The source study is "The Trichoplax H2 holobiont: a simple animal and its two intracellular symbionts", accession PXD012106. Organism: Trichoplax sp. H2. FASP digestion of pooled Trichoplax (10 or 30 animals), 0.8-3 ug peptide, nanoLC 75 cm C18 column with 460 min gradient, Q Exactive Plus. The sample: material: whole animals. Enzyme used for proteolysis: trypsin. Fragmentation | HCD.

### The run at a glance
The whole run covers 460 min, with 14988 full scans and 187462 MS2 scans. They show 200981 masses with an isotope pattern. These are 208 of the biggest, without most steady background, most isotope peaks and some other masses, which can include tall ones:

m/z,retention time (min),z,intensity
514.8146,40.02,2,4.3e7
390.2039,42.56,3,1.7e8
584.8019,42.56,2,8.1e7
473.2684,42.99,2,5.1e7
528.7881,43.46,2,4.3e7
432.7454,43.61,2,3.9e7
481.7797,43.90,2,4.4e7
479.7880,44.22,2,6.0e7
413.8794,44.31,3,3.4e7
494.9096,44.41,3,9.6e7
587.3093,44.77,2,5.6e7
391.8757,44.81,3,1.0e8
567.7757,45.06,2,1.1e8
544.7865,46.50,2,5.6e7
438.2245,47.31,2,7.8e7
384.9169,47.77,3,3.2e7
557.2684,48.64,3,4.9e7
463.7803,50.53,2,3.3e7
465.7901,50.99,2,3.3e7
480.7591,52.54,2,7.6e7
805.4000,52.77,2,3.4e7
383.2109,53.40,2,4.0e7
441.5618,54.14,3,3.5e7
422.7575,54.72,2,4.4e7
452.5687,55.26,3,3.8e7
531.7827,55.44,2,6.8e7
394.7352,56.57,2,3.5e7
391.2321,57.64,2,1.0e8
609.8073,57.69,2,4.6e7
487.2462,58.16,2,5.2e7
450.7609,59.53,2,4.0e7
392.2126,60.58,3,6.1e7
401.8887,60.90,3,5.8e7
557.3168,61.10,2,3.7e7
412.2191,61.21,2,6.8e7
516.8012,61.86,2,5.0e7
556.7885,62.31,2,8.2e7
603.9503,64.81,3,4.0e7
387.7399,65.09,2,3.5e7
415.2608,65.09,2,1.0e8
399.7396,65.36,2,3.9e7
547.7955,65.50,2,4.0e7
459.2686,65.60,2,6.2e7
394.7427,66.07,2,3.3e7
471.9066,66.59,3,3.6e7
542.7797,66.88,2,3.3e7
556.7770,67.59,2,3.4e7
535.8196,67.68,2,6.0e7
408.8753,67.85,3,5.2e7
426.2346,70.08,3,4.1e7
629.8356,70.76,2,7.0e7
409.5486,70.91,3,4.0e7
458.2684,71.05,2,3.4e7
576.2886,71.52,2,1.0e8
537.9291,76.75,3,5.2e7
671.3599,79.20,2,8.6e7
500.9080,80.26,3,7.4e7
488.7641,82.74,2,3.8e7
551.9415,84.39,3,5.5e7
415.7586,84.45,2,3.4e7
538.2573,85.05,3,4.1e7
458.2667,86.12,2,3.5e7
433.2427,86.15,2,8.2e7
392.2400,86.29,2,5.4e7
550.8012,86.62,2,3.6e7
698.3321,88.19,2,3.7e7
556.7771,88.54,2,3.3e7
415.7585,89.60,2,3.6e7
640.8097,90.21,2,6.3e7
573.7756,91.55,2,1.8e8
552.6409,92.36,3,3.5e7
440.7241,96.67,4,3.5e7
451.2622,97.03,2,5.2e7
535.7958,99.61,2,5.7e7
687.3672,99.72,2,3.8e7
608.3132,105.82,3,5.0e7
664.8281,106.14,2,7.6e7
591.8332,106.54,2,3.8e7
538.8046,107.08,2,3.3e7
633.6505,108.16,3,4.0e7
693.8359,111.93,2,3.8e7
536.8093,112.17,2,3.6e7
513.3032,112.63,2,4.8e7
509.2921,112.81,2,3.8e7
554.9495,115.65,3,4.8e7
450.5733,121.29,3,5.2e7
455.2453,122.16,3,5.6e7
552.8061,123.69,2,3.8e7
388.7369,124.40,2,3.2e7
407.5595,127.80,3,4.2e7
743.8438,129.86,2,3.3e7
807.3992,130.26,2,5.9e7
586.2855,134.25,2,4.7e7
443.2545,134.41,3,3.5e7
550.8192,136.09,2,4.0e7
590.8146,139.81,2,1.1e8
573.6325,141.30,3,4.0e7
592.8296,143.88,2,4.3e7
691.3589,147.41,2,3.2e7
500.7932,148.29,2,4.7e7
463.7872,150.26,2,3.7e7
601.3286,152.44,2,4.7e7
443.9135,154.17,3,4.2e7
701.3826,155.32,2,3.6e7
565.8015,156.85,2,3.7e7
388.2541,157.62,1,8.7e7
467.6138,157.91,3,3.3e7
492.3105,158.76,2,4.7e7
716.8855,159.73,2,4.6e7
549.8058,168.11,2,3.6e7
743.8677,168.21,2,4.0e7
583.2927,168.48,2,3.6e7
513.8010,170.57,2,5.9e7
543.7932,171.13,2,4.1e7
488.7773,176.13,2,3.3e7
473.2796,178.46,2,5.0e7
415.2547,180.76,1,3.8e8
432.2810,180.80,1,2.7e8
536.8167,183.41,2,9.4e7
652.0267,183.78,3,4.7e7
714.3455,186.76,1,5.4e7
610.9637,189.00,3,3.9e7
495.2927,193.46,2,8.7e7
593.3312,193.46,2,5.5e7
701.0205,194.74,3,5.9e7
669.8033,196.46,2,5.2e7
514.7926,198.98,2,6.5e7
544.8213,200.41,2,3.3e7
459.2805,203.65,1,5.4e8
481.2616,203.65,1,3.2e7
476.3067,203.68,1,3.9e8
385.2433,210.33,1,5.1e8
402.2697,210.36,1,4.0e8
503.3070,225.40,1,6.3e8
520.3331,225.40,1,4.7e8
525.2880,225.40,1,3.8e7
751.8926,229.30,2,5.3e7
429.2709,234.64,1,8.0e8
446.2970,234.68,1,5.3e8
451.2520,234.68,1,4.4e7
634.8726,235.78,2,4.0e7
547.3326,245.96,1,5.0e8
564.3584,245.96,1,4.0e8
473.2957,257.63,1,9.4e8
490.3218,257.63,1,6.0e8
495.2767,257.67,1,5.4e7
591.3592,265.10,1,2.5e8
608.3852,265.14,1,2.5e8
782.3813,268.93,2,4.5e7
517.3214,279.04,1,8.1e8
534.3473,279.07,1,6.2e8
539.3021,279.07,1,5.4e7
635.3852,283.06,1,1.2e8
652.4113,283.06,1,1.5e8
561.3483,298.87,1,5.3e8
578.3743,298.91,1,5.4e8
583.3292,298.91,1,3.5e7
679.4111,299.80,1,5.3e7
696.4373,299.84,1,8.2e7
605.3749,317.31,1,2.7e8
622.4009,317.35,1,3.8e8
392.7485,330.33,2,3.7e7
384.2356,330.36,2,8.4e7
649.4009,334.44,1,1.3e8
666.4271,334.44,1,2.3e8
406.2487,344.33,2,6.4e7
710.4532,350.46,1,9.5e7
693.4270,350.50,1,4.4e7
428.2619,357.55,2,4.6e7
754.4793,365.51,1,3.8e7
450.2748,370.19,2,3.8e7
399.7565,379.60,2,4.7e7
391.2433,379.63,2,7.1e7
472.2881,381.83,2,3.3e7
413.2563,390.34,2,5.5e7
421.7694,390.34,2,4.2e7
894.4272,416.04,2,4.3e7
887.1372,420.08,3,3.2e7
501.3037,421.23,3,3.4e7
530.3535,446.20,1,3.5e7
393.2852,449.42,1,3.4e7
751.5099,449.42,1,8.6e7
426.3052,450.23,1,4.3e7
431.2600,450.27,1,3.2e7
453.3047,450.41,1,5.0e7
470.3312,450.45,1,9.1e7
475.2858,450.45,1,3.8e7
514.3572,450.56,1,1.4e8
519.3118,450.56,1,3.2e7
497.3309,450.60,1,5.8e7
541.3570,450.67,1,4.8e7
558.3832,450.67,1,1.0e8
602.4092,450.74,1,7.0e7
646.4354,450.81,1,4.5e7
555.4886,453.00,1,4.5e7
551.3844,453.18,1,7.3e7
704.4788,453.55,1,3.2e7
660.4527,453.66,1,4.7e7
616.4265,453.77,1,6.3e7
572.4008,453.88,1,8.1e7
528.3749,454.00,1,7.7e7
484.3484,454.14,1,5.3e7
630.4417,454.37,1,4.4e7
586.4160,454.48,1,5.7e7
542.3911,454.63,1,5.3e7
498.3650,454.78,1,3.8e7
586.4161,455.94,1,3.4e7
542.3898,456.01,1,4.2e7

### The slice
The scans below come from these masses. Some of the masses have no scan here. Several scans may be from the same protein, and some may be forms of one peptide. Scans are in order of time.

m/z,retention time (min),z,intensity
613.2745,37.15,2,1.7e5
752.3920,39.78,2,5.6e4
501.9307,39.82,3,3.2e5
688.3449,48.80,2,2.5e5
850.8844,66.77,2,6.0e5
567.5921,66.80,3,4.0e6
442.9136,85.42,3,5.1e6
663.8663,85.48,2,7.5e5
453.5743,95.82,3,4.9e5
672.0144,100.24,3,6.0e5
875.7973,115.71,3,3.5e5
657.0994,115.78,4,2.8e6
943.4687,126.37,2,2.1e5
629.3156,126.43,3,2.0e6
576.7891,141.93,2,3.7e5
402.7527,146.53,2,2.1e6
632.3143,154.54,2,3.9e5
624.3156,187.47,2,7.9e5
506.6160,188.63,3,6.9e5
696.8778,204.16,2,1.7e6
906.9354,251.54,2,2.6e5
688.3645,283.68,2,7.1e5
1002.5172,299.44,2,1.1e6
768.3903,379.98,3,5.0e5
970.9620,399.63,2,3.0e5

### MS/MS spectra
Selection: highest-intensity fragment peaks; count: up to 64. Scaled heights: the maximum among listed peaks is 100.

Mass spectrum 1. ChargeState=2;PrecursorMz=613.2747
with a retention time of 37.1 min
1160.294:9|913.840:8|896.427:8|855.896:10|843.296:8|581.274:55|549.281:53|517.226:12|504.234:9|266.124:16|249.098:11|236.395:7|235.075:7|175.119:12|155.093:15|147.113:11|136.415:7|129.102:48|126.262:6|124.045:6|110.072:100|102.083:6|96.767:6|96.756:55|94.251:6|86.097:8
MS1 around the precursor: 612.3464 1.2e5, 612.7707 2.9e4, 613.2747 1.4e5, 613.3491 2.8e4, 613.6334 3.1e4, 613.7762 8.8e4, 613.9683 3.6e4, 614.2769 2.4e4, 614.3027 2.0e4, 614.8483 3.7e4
Sequence: no peptide assigned

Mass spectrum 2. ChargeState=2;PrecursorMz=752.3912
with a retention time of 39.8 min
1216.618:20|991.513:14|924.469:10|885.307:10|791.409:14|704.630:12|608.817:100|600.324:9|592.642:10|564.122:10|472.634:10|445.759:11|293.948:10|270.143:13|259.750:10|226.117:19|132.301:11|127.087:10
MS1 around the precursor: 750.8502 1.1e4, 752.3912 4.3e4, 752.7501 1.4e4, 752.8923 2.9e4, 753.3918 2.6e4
Sequence: TSVPQTVNSSNNKK [60%] or anything else [40%]
From: STING ER exit protein (TRIADDRAFT_53219, B3RNM5, Trichoplax adhaerens), if the peptide is right
Marked peaks: 226.117 PQ internal; 270.143 b3-H2O; 608.817 y11²⁺; 791.409 y7; 991.513 y9; 1216.618 y11

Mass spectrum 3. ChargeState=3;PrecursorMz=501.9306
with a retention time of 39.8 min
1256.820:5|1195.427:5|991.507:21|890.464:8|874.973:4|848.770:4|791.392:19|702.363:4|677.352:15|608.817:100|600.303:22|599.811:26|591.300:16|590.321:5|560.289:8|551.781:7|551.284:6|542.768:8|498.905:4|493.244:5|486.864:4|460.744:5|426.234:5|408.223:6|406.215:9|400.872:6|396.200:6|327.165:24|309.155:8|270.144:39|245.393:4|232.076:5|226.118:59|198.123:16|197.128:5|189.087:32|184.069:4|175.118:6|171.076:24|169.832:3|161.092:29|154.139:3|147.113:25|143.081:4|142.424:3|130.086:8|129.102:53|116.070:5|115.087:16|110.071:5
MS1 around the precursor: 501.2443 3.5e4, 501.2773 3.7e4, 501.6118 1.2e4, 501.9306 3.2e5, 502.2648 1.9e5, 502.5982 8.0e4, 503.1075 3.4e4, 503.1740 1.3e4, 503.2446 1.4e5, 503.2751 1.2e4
Sequence: TSVPQTVNSSNNKK [99%]
From: STING ER exit protein (TRIADDRAFT_53219, B3RNM5, Trichoplax adhaerens)
Marked peaks: 129.102 y1-H2O; 130.086 y1-NH3; 147.113 y1; 161.092 a2; 171.076 b2-H2O; 189.087 b2; 197.128 VP internal; 198.123 PQ-CO internal; 226.118 PQ internal; 270.144 b3-H2O; 309.155 PQT-H2O internal; 327.165 PQT internal; 396.200 y7²⁺; 426.234 VPQT internal; 551.284 y10-H2O²⁺; 551.781 y10-NH3²⁺; 560.289 y10²⁺; 590.321 y5; 599.811 y11-H2O²⁺; 600.303 y11-NH3²⁺; 608.817 y11²⁺; 677.352 y6; 791.392 y7; 890.464 y8; 991.507 y9

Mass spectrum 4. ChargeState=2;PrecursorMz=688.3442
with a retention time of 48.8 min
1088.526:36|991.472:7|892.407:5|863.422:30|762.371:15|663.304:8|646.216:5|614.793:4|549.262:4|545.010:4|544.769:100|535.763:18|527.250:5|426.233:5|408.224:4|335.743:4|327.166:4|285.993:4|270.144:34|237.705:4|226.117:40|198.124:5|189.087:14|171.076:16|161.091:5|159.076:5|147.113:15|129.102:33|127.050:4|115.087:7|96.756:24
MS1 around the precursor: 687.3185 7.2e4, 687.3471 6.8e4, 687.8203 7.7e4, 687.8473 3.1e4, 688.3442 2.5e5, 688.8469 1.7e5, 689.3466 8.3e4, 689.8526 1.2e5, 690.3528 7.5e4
Against scan 3, the neutral mass is about 128.10 Da lighter. Shared peaks include that scan's b2 and y1. Shifted by that mass, divided by the ion's charge: that scan's y6 to 549.262 (y5 here), y7 to 663.304 (y6 here), y8 to 762.371 (y7 here), y9 to 863.422 (y8 here), y11²⁺ to 544.769 (y10²⁺ here).
Sequence: TSVPQTVNSSNNK [99%]
From: STING ER exit protein (TRIADDRAFT_53219, B3RNM5, Trichoplax adhaerens)
Marked peaks: 129.102 y1-H2O; 147.113 y1; 161.091 a2; 171.076 b2-H2O; 189.087 b2; 198.124 PQ-CO internal; 226.117 PQ internal; 270.144 b3-H2O; 327.166 PQT internal; 426.233 VPQT internal; 535.763 y10-H2O²⁺; 544.769 y10²⁺; 549.262 y5; 663.304 y6; 762.371 y7; 863.422 y8; 991.472 y9; 1088.526 y10

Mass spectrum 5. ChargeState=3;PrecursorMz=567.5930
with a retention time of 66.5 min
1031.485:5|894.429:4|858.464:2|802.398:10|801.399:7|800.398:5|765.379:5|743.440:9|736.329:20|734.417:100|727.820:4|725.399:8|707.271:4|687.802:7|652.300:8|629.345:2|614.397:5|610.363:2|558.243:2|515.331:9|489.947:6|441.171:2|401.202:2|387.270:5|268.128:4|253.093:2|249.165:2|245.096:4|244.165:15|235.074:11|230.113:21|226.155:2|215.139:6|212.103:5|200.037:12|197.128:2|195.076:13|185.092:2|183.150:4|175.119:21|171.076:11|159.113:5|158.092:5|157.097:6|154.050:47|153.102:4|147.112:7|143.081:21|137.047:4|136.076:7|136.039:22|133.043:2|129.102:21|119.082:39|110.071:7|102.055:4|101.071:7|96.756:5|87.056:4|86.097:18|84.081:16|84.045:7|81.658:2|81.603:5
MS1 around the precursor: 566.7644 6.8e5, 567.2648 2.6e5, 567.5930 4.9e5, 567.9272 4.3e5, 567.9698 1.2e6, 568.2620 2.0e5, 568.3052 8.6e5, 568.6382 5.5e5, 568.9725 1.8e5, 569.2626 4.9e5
Sequence: TQPGGNDHEIFNSER [99%]
From: Phosphomannomutase (TRIADDRAFT_52968, B3RMY2, Trichoplax adhaerens)
Marked peaks: 84.045 E-H2O immonium; 86.097 L/I immonium; 87.056 N immonium; 101.071 Q immonium; 102.055 E immonium; 110.071 H immonium; 158.092 y1-NH3; 175.119 y1; 212.103 b2-H2O; 230.113 b2; 441.171 PGGND internal; 652.300 y5; 687.802 y12²⁺; 727.820 y13-NH3²⁺; 736.329 y13²⁺; 765.379 y6; 894.429 y7; 1031.485 y8
Likely co-fragmented peptide: SM[Oxidation]PIRKDDEVQIVR (3+, m/z 567.97): 235.074 b2; 387.270 y3; 515.331 y4; 614.397 y5; 743.440 y6; 858.464 y7

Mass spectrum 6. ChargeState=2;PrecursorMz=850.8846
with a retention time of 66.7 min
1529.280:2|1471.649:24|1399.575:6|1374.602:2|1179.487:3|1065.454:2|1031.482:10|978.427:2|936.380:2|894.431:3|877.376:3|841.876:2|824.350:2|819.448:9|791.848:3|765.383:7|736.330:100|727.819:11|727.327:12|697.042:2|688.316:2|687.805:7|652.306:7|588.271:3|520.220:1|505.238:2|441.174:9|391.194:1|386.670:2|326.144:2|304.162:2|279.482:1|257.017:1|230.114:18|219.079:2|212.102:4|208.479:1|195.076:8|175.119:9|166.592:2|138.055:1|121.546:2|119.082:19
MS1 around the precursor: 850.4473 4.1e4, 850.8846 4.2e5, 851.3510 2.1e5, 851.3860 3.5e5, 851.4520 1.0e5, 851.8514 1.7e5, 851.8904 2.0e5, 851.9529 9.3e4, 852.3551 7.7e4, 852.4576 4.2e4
Same neutral mass as scan 5, at another charge and at about the same time. Recurring here: that scan's b2, y1, y5, y6, y7, y8, y12²⁺ and y13²⁺.
Sequence: TQPGGNDHEIFNSER [99%]
From: Phosphomannomutase (TRIADDRAFT_52968, B3RMY2, Trichoplax adhaerens)
Marked peaks: 175.119 y1; 212.102 b2-H2O; 230.114 b2; 304.162 y2; 326.144 PGGN internal; 391.194 y3; 441.174 PGGND internal; 505.238 y4; 652.306 y5; 687.805 y12²⁺; 727.327 y13-H2O²⁺; 727.819 y13-NH3²⁺; 736.330 y13²⁺; 765.383 y6; 791.848 y14-NH3²⁺; 841.876 precursor-H2O²⁺; 894.431 y7; 936.380 b9; 1031.482 y8; 1374.602 y12; 1471.649 y13

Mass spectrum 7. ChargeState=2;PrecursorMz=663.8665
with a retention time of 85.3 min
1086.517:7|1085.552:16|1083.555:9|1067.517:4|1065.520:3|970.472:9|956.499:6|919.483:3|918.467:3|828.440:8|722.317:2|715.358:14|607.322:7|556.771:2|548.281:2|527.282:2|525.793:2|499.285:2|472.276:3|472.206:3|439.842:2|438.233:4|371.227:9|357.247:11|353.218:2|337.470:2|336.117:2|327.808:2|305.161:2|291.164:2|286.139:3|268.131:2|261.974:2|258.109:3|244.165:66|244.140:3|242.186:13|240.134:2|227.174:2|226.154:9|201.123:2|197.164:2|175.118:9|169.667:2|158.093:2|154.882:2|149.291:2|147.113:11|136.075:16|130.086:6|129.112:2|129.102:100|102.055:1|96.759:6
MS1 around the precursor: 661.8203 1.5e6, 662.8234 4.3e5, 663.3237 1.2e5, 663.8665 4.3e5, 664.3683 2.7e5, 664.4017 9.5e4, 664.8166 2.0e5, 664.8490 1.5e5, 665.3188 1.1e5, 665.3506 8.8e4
Sequence: IKEQLGGEDIPK [99%]
From: Phosphomannomutase (TRIADDRAFT_52968, B3RMY2, Trichoplax adhaerens)
Marked peaks: 102.055 E immonium; 129.102 y1-H2O; 130.086 y1-NH3; 147.113 y1; 226.154 y2-H2O; 242.186 b2; 244.165 y2; 258.109 EQ internal; 353.218 b3-H2O; 357.247 y3; 371.227 b3; 472.276 y4; 499.285 b4; 607.322 y11²⁺; 715.358 y7; 828.440 y8; 956.499 y9; 970.472 b9; 1067.517 y10-H2O; 1083.555 b10; 1085.552 y10

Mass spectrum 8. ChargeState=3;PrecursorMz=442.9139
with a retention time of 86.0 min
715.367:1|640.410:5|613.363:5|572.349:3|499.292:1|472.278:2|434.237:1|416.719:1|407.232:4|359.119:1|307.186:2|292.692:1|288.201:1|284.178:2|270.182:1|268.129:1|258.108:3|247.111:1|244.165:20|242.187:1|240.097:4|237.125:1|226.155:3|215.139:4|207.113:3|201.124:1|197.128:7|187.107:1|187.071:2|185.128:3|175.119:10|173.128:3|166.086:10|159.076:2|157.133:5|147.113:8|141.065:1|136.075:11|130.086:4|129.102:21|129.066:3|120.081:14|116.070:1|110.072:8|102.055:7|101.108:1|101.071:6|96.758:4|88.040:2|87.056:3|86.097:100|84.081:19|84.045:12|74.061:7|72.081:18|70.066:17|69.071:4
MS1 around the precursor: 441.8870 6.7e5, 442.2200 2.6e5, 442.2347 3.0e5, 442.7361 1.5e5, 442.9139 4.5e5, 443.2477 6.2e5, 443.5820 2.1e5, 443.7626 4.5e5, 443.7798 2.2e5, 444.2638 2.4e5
Same neutral mass as scan 7, at another charge. The peaks in common include that scan's b2, b4, y1, y2, y4 and y7.
Sequence: IKEQLGGEDIPK [99%]
From: Phosphomannomutase (TRIADDRAFT_52968, B3RMY2, Trichoplax adhaerens)
Marked peaks: 70.066 P immonium; 74.061 y1²⁺; 84.045 E-H2O immonium; 84.081 K-NH3 immonium; 86.097 L/I immonium; 88.040 D immonium; 101.071 Q immonium; 101.108 K immonium; 102.055 E immonium; 129.102 y1-H2O; 130.086 y1-NH3; 147.113 y1; 159.076 GE-CO internal; 187.071 GE internal; 226.155 y2-H2O; 240.097 EQ-H2O internal; 242.187 b2; 244.165 y2; 258.108 EQ internal; 359.119 GGED internal; 472.278 y4; 499.292 b4; 715.367 y7

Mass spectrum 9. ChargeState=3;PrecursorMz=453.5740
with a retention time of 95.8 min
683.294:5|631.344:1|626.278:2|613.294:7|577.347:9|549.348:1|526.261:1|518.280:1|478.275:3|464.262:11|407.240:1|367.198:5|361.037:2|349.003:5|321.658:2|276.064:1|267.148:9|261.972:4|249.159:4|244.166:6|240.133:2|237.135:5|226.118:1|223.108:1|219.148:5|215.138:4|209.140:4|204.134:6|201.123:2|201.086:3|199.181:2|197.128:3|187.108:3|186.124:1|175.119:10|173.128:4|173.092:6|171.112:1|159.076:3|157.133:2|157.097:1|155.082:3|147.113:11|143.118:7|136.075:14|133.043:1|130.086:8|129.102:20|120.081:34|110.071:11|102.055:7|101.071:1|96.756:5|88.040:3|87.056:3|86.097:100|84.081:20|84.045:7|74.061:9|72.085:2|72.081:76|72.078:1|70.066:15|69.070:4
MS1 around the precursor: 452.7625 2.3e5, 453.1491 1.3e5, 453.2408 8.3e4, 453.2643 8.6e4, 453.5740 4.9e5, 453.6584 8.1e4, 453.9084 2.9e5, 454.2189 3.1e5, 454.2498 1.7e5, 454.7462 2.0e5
Sequence: HVAVGIVGGSDYGK [99%]
From: Phosphomannomutase (TRIADDRAFT_52968, B3RMY2, Trichoplax adhaerens)
Marked peaks: 72.081 V immonium; 74.061 y1²⁺; 84.081 K-NH3 immonium; 86.097 L/I immonium; 88.040 D immonium; 110.071 H immonium; 129.102 y1-H2O; 130.086 y1-NH3; 136.075 Y immonium; 143.118 VA-CO internal; 147.113 y1; 157.097 VG internal; 171.112 VA internal; 186.124 y2-H2O; 187.108 y2-NH3; 204.134 y2; 209.140 a2; 237.135 b2; 367.198 y3; 407.240 b4; 464.262 b5; 549.348 a6; 577.347 b6; 626.278 y6; 683.294 y7

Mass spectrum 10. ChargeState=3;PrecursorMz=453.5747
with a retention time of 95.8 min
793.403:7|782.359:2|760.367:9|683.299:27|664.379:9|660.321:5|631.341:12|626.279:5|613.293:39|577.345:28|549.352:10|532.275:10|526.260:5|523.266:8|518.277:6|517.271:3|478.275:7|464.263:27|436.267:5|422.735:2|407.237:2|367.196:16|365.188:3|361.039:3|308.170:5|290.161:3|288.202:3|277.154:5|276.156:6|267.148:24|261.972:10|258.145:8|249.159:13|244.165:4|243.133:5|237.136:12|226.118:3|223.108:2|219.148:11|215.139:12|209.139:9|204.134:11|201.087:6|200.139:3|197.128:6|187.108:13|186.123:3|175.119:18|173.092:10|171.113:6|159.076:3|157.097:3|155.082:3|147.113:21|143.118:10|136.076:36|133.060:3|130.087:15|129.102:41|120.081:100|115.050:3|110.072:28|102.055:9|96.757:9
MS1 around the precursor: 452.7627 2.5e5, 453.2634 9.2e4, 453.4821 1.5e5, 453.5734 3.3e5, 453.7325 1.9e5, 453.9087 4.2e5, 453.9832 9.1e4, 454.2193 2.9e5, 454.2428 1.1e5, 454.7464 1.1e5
The same precursor as scan 9 and at about the same time. The peaks in common include that scan's b4, b5, b6, y1, y2, y3, y6 and y7.
Sequence: HVAVGIVGGSDYGK [99%]
From: Phosphomannomutase (TRIADDRAFT_52968, B3RMY2, Trichoplax adhaerens)
Marked peaks: 110.072 H immonium; 129.102 y1-H2O; 130.087 y1-NH3; 136.076 Y immonium; 147.113 y1; 186.123 y2-H2O; 187.108 y2-NH3; 204.134 y2; 209.139 a2; 237.136 b2; 290.161 b3-H2O; 308.170 b3; 367.196 y3; 407.237 b4; 436.267 a5; 464.263 b5; 517.271 y11-H2O²⁺; 549.352 a6; 577.345 b6; 626.279 y6; 683.299 y7; 782.359 y8

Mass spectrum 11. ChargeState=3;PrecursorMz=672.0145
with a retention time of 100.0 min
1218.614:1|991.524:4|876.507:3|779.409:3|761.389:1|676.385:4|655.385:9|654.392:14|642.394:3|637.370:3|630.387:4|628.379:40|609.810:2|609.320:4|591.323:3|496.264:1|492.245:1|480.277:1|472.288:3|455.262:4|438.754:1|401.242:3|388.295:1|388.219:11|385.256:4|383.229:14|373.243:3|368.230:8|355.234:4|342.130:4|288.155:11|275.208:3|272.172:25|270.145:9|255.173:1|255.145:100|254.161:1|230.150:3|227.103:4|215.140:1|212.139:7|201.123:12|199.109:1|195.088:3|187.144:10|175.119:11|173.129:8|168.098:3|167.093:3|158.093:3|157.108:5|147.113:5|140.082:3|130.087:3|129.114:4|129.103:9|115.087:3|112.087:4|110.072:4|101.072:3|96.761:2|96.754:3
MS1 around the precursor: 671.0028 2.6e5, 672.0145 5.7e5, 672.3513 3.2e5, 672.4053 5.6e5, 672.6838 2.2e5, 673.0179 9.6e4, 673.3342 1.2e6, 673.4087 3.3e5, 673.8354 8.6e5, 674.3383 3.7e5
Sequence: TIGHTVTSPEDTVC[Carbamidomethyl]QLKK [90%]
From: Phosphomannomutase (TRIADDRAFT_52968, B3RMY2, Trichoplax adhaerens)
Marked peaks: 101.072 Q immonium; 110.072 H immonium; 129.103 y1-H2O; 130.087 y1-NH3; 147.113 y1; 187.144 a2; 215.140 b2; 275.208 y2; 388.295 y3; 438.754 y7²⁺; 496.264 y8²⁺; 591.323 b6-H2O; 609.320 y10²⁺; 676.385 y5; 779.409 b8-H2O; 876.507 y7; 991.524 y8

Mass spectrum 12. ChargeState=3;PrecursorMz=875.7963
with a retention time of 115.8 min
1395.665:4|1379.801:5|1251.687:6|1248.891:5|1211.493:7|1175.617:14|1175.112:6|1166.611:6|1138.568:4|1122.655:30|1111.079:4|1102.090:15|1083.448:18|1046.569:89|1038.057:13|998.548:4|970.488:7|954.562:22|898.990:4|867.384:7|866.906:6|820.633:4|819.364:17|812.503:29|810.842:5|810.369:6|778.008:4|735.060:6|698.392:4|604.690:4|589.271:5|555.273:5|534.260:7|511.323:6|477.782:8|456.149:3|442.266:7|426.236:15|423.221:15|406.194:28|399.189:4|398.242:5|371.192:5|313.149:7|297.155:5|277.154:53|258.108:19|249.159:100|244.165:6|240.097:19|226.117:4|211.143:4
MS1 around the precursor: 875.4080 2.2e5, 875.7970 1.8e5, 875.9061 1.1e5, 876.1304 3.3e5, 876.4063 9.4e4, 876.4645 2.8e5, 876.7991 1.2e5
Sequence: YLEQPQASETVKEPAPISSKPTPK [90%]
From: Dihydrolipoamide acetyltransferase component of pyruvate dehydrogenase complex (TRIADDRAFT_28052, B3S109, Trichoplax adhaerens)
Marked peaks: 211.143 PI internal; 226.117 QP internal; 240.097 EQ-H2O internal; 244.165 y2; 249.159 a2; 258.108 EQ internal; 277.154 b2; 297.155 PQA internal; 371.192 LEQ internal; 406.194 b3; 426.236 KEPA internal; 442.266 y4; 477.782 y9²⁺; 534.260 b4; 954.562 y9; 1038.057 y20-NH3²⁺; 1046.569 y20²⁺; 1102.090 y21-NH3²⁺; 1122.655 y11; 1166.611 y22-NH3²⁺; 1175.112 y22²⁺; 1175.617 y22²⁺+i; 1251.687 y12; 1379.801 y13

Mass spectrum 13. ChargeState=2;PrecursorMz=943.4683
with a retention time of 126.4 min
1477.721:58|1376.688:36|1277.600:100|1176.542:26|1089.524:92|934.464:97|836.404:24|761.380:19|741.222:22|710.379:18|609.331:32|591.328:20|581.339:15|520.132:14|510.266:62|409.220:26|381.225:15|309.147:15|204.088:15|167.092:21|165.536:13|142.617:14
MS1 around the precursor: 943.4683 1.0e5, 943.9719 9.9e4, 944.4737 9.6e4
Sequence: TIGHTVTSPEDTVC[Carbamidomethyl]QLK [90%]
From: Phosphomannomutase (TRIADDRAFT_52968, B3RMY2, Trichoplax adhaerens)
Marked peaks: 381.225 a4; 409.220 b4; 510.266 b5; 581.339 a6; 591.328 b6-H2O; 609.331 b6; 710.379 b7; 836.404 y15²⁺; 934.464 precursor-H2O²⁺; 1089.524 y9; 1176.542 y10; 1277.600 y11; 1376.688 y12; 1477.721 y13

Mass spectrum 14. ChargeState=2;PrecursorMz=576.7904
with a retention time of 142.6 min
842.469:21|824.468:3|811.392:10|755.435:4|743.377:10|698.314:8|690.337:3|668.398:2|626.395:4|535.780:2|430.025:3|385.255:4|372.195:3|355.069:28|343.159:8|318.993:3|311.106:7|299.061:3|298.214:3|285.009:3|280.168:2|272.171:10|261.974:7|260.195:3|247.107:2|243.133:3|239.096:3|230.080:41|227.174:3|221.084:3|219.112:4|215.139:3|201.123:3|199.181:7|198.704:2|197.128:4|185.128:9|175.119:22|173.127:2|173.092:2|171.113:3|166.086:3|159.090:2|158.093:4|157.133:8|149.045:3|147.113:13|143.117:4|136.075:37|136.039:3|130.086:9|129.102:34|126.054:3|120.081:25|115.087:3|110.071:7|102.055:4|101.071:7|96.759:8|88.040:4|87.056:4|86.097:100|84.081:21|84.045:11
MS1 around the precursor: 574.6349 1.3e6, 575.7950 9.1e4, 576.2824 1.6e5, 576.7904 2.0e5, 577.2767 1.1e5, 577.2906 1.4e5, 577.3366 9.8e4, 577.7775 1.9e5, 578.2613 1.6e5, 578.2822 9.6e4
Sequence: YM[Oxidation]SELQLPR [99%]
From: Phosphomannomutase (TRIADDRAFT_52968, B3RMY2, Trichoplax adhaerens)
Marked peaks: 84.045 E-H2O immonium; 86.097 L/I immonium; 101.071 Q immonium; 102.055 E immonium; 136.075 Y immonium; 158.093 y1-NH3; 175.119 y1; 247.107 b2-CH4SO; 272.171 y2; 311.106 b2; 385.255 y3; 626.395 y5; 755.435 y6; 824.468 y7-H2O; 842.469 y7

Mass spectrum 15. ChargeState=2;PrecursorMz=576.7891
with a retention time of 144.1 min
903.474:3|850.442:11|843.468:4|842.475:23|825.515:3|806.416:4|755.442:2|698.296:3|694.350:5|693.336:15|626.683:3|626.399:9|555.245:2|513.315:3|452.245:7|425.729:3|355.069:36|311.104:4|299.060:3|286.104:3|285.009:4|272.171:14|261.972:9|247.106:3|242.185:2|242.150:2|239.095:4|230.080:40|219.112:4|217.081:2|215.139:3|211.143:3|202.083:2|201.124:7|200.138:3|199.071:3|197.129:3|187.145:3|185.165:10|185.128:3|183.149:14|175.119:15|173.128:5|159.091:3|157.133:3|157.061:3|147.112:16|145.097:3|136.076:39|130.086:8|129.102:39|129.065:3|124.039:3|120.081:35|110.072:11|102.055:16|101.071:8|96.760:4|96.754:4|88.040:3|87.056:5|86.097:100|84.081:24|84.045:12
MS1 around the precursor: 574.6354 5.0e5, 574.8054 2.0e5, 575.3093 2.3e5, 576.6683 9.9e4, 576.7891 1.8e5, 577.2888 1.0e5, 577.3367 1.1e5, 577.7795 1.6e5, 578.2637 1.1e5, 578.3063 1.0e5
Same precursor as scan 14. The peaks in common include that scan's b2, y1, y2, y5, y6 and y7.
Sequence: YM[Oxidation]SELQLPR [99%]
From: Phosphomannomutase (TRIADDRAFT_52968, B3RMY2, Trichoplax adhaerens)
Marked peaks: 84.045 E-H2O immonium; 86.097 L/I immonium; 101.071 Q immonium; 102.055 E immonium; 136.076 Y immonium; 175.119 y1; 247.106 b2-CH4SO; 272.171 y2; 311.104 b2; 513.315 y4; 626.399 y5; 755.442 y6; 842.475 y7

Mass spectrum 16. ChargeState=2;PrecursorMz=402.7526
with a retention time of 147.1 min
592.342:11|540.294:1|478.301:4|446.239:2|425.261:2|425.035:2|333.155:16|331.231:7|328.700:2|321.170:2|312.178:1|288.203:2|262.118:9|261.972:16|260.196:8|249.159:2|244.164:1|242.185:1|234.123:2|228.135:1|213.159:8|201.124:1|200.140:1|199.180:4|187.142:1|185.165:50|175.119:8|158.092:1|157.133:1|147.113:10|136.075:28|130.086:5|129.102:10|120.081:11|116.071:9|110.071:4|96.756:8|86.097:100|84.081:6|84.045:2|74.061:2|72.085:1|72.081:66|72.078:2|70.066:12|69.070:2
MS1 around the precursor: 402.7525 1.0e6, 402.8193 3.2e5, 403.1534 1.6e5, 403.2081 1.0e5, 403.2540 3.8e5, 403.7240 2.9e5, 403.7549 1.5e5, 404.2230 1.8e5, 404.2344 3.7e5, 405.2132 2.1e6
Sequence: VINFALK [98%]
From: Phosphomannomutase (TRIADDRAFT_52968, B3RMY2, Trichoplax adhaerens)
Marked peaks: 72.081 V immonium; 84.081 K-NH3 immonium; 86.097 L/I immonium; 120.081 F immonium; 129.102 y1-H2O; 130.086 y1-NH3; 147.113 y1; 185.165 a2; 200.140 IN-CO internal; 213.159 b2; 228.135 IN internal; 234.123 NF-CO internal; 242.185 y2-H2O; 260.196 y2; 262.118 NF internal; 331.231 y3; 333.155 NFA internal; 446.239 INFA internal; 478.301 y4; 592.342 y5

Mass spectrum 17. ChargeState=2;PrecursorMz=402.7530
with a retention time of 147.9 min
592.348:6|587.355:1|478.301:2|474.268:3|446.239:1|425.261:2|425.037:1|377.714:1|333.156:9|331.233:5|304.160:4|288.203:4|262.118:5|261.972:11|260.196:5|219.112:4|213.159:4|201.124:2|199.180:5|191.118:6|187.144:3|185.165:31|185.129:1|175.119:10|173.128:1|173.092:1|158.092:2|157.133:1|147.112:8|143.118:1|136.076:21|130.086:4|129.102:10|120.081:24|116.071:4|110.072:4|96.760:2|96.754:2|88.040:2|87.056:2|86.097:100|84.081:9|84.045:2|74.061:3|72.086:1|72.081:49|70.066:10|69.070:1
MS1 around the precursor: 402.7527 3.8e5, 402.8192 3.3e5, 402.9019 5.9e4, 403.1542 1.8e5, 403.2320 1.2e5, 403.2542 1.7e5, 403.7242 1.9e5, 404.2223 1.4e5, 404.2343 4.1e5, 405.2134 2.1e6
Same precursor as scan 16. Shared peaks include that scan's b2, y1, y2, y3, y4 and y5.
Sequence: VINFALK [99%]
From: Phosphomannomutase (TRIADDRAFT_52968, B3RMY2, Trichoplax adhaerens)
Marked peaks: 72.081 V immonium; 84.081 K-NH3 immonium; 86.097 L/I immonium; 87.056 N immonium; 120.081 F immonium; 129.102 y1-H2O; 130.086 y1-NH3; 147.112 y1; 157.133 AL-CO internal; 185.129 AL internal; 185.165 a2; 191.118 FA-CO internal; 213.159 b2; 219.112 FA internal; 260.196 y2; 262.118 NF internal; 331.233 y3; 333.156 NFA internal; 446.239 INFA internal; 474.268 b4; 478.301 y4; 592.348 y5

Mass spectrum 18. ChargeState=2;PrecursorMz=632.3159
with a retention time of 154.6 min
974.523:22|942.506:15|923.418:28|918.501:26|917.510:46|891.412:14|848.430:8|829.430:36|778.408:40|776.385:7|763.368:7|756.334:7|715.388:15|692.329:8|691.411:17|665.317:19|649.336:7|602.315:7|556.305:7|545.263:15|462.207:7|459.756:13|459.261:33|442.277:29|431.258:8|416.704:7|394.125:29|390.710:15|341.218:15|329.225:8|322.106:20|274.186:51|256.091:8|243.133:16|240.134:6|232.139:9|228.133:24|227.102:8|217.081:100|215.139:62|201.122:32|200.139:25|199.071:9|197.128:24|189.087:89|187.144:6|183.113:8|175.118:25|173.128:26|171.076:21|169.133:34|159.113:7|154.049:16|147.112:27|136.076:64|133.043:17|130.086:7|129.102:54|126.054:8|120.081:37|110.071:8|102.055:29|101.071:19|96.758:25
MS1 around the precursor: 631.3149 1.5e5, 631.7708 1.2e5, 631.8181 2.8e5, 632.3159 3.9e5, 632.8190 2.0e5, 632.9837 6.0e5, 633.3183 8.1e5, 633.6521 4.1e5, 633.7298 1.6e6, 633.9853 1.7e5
Sequence: SSM[Oxidation]INLC[Carbamidomethyl]PIGR [90%]
From: Phosphomannomutase (TRIADDRAFT_52968, B3RMY2, Trichoplax adhaerens)
Marked peaks: 133.043 C(cam) immonium; 175.118 y1; 232.139 y2; 322.106 b3; 442.277 y4; 715.388 y6; 829.430 y7; 942.506 y8
Likely co-fragmented peptide: LGQHAAANC[Carbamidomethyl]PVIFEDVR (3+, m/z 632.98): 274.186 y2; 649.336 b7; 778.408 y6; 923.418 b9; 974.523 y8

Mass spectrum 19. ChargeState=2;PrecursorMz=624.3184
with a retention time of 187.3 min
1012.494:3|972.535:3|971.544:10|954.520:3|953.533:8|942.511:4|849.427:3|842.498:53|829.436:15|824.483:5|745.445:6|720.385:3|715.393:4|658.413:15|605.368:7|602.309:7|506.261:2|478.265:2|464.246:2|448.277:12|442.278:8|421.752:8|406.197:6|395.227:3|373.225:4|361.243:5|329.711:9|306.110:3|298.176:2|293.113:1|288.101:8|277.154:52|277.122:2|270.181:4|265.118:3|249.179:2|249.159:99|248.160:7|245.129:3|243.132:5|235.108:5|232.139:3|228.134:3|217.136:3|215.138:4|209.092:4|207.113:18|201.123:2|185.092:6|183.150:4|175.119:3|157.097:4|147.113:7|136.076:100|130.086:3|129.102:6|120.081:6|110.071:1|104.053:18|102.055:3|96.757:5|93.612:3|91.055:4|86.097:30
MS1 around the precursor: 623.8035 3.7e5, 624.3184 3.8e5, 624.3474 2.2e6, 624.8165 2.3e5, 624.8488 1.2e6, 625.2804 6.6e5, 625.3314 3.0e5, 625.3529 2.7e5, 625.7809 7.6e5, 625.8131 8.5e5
Relative to scan 18, the neutral mass is about 16.00 Da lighter. Recurring here: scan 18's y1, y2, y4, y6, y7 and y8. Shifted by that mass: that scan's b3 to 306.110.
Sequence: SSMINLC[Carbamidomethyl]PIGR [99%]
From: Phosphomannomutase (TRIADDRAFT_52968, B3RMY2, Trichoplax adhaerens)
Marked peaks: 86.097 L/I immonium; 104.053 M immonium; 175.119 y1; 232.139 y2; 288.101 b3-H2O; 306.110 b3; 442.278 y4; 602.309 y5; 715.393 y6; 829.436 y7; 942.511 y8
Likely co-fragmented peptide: YLEPSPISLTK (2+, m/z 624.35): 147.113 y1; 248.160 y2; 277.154 b2; 361.243 y3; 406.197 b3; 448.277 y4; 658.413 y6; 745.445 y7; 842.498 y8; 971.544 y9

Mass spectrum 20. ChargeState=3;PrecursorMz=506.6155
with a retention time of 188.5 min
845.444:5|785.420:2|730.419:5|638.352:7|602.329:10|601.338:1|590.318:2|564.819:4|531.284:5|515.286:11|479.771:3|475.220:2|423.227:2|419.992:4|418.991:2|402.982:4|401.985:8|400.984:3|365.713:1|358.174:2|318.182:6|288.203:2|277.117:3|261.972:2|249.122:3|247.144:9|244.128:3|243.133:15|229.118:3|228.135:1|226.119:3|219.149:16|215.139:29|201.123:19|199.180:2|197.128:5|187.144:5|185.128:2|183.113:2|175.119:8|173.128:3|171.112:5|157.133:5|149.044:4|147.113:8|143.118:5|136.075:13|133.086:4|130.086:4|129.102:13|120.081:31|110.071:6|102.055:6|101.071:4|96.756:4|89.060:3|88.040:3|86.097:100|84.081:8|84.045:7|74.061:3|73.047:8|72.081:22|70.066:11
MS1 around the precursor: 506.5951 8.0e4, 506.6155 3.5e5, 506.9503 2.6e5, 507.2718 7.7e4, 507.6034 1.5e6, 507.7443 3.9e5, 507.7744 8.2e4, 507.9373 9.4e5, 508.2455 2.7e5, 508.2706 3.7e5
Sequence: LEFVALDKAENIR [99%]
From: Phosphomannomutase (TRIADDRAFT_52968, B3RMY2, Trichoplax adhaerens)
Marked peaks: 72.081 V immonium; 84.045 E-H2O immonium; 84.081 K-NH3 immonium; 86.097 L/I immonium; 88.040 D immonium; 102.055 E immonium; 120.081 F immonium; 143.118 VA-CO internal; 157.133 AL-CO internal; 171.112 VA internal; 175.119 y1; 185.128 AL internal; 201.123 LD-CO internal; 215.139 a2; 219.149 FV-CO internal; 228.135 NI internal; 229.118 LD internal; 243.133 b2; 244.128 DK internal; 247.144 FV internal; 249.122 EF-CO internal; 277.117 EF internal; 288.203 y2; 318.182 FVA internal; 365.713 y6²⁺; 423.227 y7²⁺; 479.771 y8²⁺; 515.286 y9²⁺; 531.284 y4; 564.819 y10²⁺; 602.329 y5; 638.352 y11²⁺; 730.419 y6; 845.444 y7

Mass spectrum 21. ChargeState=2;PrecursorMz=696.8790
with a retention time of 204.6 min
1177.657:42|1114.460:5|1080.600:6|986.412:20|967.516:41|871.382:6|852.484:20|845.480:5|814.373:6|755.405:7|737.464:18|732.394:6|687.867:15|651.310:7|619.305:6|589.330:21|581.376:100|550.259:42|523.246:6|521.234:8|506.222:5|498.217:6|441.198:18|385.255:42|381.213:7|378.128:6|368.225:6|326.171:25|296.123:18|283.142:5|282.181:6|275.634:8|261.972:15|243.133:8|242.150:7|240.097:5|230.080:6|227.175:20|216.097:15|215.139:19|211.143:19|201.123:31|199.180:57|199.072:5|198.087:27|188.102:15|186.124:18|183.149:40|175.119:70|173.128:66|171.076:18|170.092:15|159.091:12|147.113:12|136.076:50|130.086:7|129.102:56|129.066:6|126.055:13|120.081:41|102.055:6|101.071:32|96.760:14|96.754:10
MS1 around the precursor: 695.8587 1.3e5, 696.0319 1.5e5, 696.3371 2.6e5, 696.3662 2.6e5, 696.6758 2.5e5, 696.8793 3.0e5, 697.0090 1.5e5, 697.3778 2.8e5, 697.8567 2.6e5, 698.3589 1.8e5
Sequence: QSPIDDGVPVPIR [99%]
From: Dihydrolipoamide acetyltransferase component of pyruvate dehydrogenase complex (TRIADDRAFT_28052, B3S109, Trichoplax adhaerens)
Marked peaks: 101.071 a1; 175.119 y1; 188.102 a2; 198.087 b2-H2O; 199.072 b2-NH3; 216.097 b2; 296.123 b3-NH3; 326.171 PID internal; 368.225 y3-NH3; 385.255 y3; 441.198 PIDD internal; 498.217 PIDDG internal; 523.246 b5-H2O; 581.376 y5; 589.330 y11²⁺; 687.867 precursor-H2O²⁺; 737.464 y7; 852.484 y8; 967.516 y9; 1080.600 y10; 1177.657 y11

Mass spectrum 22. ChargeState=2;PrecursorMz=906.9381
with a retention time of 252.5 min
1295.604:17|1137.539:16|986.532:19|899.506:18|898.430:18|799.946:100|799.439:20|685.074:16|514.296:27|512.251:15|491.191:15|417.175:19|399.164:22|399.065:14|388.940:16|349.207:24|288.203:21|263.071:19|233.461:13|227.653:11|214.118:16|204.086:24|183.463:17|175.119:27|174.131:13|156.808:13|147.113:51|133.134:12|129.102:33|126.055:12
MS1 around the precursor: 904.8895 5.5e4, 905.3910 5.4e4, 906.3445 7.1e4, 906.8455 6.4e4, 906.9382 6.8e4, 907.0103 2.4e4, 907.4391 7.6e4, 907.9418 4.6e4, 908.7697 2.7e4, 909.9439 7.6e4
Sequence: unassigned

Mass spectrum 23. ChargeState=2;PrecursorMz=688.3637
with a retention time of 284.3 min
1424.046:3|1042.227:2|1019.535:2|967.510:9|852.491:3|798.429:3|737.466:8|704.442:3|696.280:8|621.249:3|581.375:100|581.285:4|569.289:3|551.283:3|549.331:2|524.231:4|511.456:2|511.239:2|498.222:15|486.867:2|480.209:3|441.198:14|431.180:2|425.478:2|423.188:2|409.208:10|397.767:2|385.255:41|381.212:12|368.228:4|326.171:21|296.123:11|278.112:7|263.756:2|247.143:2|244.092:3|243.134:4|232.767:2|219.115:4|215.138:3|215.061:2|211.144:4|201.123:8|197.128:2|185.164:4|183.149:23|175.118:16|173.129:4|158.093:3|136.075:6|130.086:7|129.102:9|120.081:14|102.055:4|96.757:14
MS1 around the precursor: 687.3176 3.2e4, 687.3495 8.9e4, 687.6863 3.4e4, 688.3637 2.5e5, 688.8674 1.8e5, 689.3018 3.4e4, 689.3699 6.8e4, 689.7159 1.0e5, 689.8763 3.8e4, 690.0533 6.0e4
Against scan 21, the neutral mass is about 17.03 Da lighter. Recurring here: that scan's y1, y3, y5, y7, y8 and y9.
Sequence: [Gln->pyro-Glu]-QSPIDDGVPVPIR [99%]
From: Dihydrolipoamide acetyltransferase component of pyruvate dehydrogenase complex (TRIADDRAFT_28052, B3S109, Trichoplax adhaerens)
Marked peaks: 158.093 y1-NH3; 175.118 y1; 183.149 PI-CO internal; 197.128 VP internal; 211.144 PI internal; 278.112 b3-H2O; 296.123 b3; 326.171 PID internal; 368.228 y3-NH3; 381.212 a4; 385.255 y3; 409.208 b4; 441.198 PIDD internal; 524.231 b5; 581.375 y5; 621.249 b6-H2O; 696.280 b7; 737.466 y7; 852.491 y8; 967.510 y9

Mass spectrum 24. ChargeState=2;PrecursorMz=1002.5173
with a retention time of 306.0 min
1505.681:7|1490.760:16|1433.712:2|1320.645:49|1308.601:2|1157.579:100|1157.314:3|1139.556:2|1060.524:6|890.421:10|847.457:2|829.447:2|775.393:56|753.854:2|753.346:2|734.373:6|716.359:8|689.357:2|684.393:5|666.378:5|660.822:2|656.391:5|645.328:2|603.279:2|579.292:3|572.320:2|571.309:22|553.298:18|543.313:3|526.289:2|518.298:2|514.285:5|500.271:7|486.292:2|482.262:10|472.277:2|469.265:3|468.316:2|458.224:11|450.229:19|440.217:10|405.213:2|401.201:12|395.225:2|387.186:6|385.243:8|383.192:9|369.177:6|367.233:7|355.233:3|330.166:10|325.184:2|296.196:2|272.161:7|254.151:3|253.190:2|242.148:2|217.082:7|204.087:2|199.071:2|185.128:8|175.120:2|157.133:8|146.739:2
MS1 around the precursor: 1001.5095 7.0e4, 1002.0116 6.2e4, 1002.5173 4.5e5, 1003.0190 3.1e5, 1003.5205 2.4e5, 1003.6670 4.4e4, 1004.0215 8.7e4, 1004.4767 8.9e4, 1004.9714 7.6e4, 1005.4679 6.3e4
Sequence: no peptide assigned

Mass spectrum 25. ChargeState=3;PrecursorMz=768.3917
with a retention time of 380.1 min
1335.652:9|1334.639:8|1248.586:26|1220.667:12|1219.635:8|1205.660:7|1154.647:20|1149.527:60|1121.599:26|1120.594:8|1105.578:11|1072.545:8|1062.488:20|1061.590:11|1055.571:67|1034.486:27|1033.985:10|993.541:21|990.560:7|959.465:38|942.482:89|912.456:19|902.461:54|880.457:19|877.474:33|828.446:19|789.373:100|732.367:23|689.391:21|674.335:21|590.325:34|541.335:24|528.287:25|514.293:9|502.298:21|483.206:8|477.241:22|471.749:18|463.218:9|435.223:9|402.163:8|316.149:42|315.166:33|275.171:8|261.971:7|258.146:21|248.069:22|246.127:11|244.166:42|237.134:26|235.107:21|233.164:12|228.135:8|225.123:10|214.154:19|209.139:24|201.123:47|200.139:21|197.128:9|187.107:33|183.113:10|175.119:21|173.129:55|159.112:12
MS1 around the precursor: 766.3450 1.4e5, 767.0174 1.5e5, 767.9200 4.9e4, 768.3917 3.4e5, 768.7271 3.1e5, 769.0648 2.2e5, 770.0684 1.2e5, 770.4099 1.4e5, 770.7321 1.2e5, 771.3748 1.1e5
Sequence: KGELISAENIVSC[Carbamidomethyl]IGDDNLQK [99%]
From: Phosphomannomutase (TRIADDRAFT_52968, B3RMY2, Trichoplax adhaerens)
Marked peaks: 159.112 VS-CO internal; 173.129 IS-CO internal; 183.113 IS-H2O internal; 187.107 VS internal; 200.139 NI-CO internal; 201.123 IS internal; 228.135 NI internal; 248.069 SC[Carbamidomethyl] internal; 258.146 y2-NH3; 275.171 y2; 315.166 b3; 402.163 SAEN internal; 471.749 b9²⁺; 502.298 y4; 528.287 b10²⁺; 541.335 b5; 789.373 y7; 828.446 b8; 902.461 y8; 942.482 b9; 1055.571 b10; 1062.488 y9; 1149.527 y10; 1154.647 b11; 1248.586 y11

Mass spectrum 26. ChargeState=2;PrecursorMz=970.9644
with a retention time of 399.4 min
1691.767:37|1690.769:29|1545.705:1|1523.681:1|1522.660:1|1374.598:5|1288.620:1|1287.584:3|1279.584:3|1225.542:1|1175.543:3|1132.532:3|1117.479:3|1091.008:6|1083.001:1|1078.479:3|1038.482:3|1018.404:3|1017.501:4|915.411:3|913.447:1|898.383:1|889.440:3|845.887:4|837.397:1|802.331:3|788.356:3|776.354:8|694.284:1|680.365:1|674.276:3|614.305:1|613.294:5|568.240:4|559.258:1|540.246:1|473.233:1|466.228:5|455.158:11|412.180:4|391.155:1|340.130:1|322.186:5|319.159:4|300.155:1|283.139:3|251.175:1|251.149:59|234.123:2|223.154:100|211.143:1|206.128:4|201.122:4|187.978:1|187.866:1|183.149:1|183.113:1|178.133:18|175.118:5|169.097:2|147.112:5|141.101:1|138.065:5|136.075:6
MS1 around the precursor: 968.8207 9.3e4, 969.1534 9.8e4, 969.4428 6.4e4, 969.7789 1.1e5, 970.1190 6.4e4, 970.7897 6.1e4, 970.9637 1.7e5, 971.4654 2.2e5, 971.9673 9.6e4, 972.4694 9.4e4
Sequence: HIPANEFDQIYFFGDK [99%]
From: Phosphomannomutase (TRIADDRAFT_52968, B3RMY2, Trichoplax adhaerens)
Marked peaks: 136.075 Y immonium; 141.101 PA-CO internal; 147.112 y1; 169.097 PA internal; 183.149 IP-CO internal; 211.143 IP internal; 223.154 a2; 251.149 b2; 283.139 PAN internal; 319.159 y3; 412.180 PANE internal; 466.228 y4; 613.294 y5; 674.276 PANEFD internal; 776.354 y6; 788.356 y13-H2O²⁺; 845.887 y14²⁺; 889.440 y7; 1017.501 y8; 1132.532 y9; 1279.584 y10; 1522.660 y12; 1690.769 y14; 1691.767 y14+i

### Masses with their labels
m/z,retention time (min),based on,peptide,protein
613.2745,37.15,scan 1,unknown,-
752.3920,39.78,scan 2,TSVPQTVNSSNNKK (uncertain),"STING ER exit protein (B3RNM5), if the peptide is right"
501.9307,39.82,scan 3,TSVPQTVNSSNNKK,STING ER exit protein (B3RNM5)
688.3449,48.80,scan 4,TSVPQTVNSSNNK,STING ER exit protein (B3RNM5)
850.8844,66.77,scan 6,TQPGGNDHEIFNSER,Phosphomannomutase (B3RMY2)
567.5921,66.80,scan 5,TQPGGNDHEIFNSER,Phosphomannomutase (B3RMY2)
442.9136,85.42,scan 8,IKEQLGGEDIPK,Phosphomannomutase (B3RMY2)
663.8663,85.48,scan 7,IKEQLGGEDIPK,Phosphomannomutase (B3RMY2)
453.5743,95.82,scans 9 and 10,HVAVGIVGGSDYGK,Phosphomannomutase (B3RMY2)
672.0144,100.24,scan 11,TIGHTVTSPEDTVC[Carbamidomethyl]QLKK,Phosphomannomutase (B3RMY2)
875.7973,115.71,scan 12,YLEQPQASETVKEPAPISSKPTPK,Dihydrolipoamide acetyltransferase component of pyruvate dehydrogenase complex (B3S109)
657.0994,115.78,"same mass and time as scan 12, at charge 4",YLEQPQASETVKEPAPISSKPTPK,Dihydrolipoamide acetyltransferase component of pyruvate dehydrogenase complex (B3S109)
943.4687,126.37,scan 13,TIGHTVTSPEDTVC[Carbamidomethyl]QLK,Phosphomannomutase (B3RMY2)
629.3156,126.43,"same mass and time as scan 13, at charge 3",TIGHTVTSPEDTVC[Carbamidomethyl]QLK,Phosphomannomutase (B3RMY2)
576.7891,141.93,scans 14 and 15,YM[Oxidation]SELQLPR,Phosphomannomutase (B3RMY2)
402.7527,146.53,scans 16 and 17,VINFALK,Phosphomannomutase (B3RMY2)
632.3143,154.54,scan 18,SSM[Oxidation]INLC[Carbamidomethyl]PIGR,Phosphomannomutase (B3RMY2)
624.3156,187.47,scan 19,SSMINLC[Carbamidomethyl]PIGR,Phosphomannomutase (B3RMY2)
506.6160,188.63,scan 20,LEFVALDKAENIR,Phosphomannomutase (B3RMY2)
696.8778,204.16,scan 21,QSPIDDGVPVPIR,Dihydrolipoamide acetyltransferase component of pyruvate dehydrogenase complex (B3S109)
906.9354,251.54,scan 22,unknown,-
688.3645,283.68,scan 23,[Gln->pyro-Glu]-QSPIDDGVPVPIR,Dihydrolipoamide acetyltransferase component of pyruvate dehydrogenase complex (B3S109)
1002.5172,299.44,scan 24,unknown,-
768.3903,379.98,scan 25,KGELISAENIVSC[Carbamidomethyl]IGDDNLQK,Phosphomannomutase (B3RMY2)
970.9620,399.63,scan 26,HIPANEFDQIYFFGDK,Phosphomannomutase (B3RMY2)

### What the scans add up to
- Scans 3 and 4: 2 peptides of STING ER exit protein (TRIADDRAFT_53219, B3RNM5, Trichoplax adhaerens). These scans cover residues 114-127 of its 206 residues. Scan 2 may belong here too.
- Scans 5, 6, 7, 8, 9, 10, 11, 13, 14, 15, 16, 17, 18, 19, 20, 25 and 26: 11 peptides of Phosphomannomutase (TRIADDRAFT_52968, B3RMY2, Trichoplax adhaerens). These scans cover residues 36-61, 77-113, 123-133, 141-153 and 194-242 of its 248 residues.
- Scans 12, 21 and 23: 2 peptides of Dihydrolipoamide acetyltransferase component of pyruvate dehydrogenase complex (TRIADDRAFT_28052, B3S109, Trichoplax adhaerens). These scans cover residues 150-186 of its 408 residues.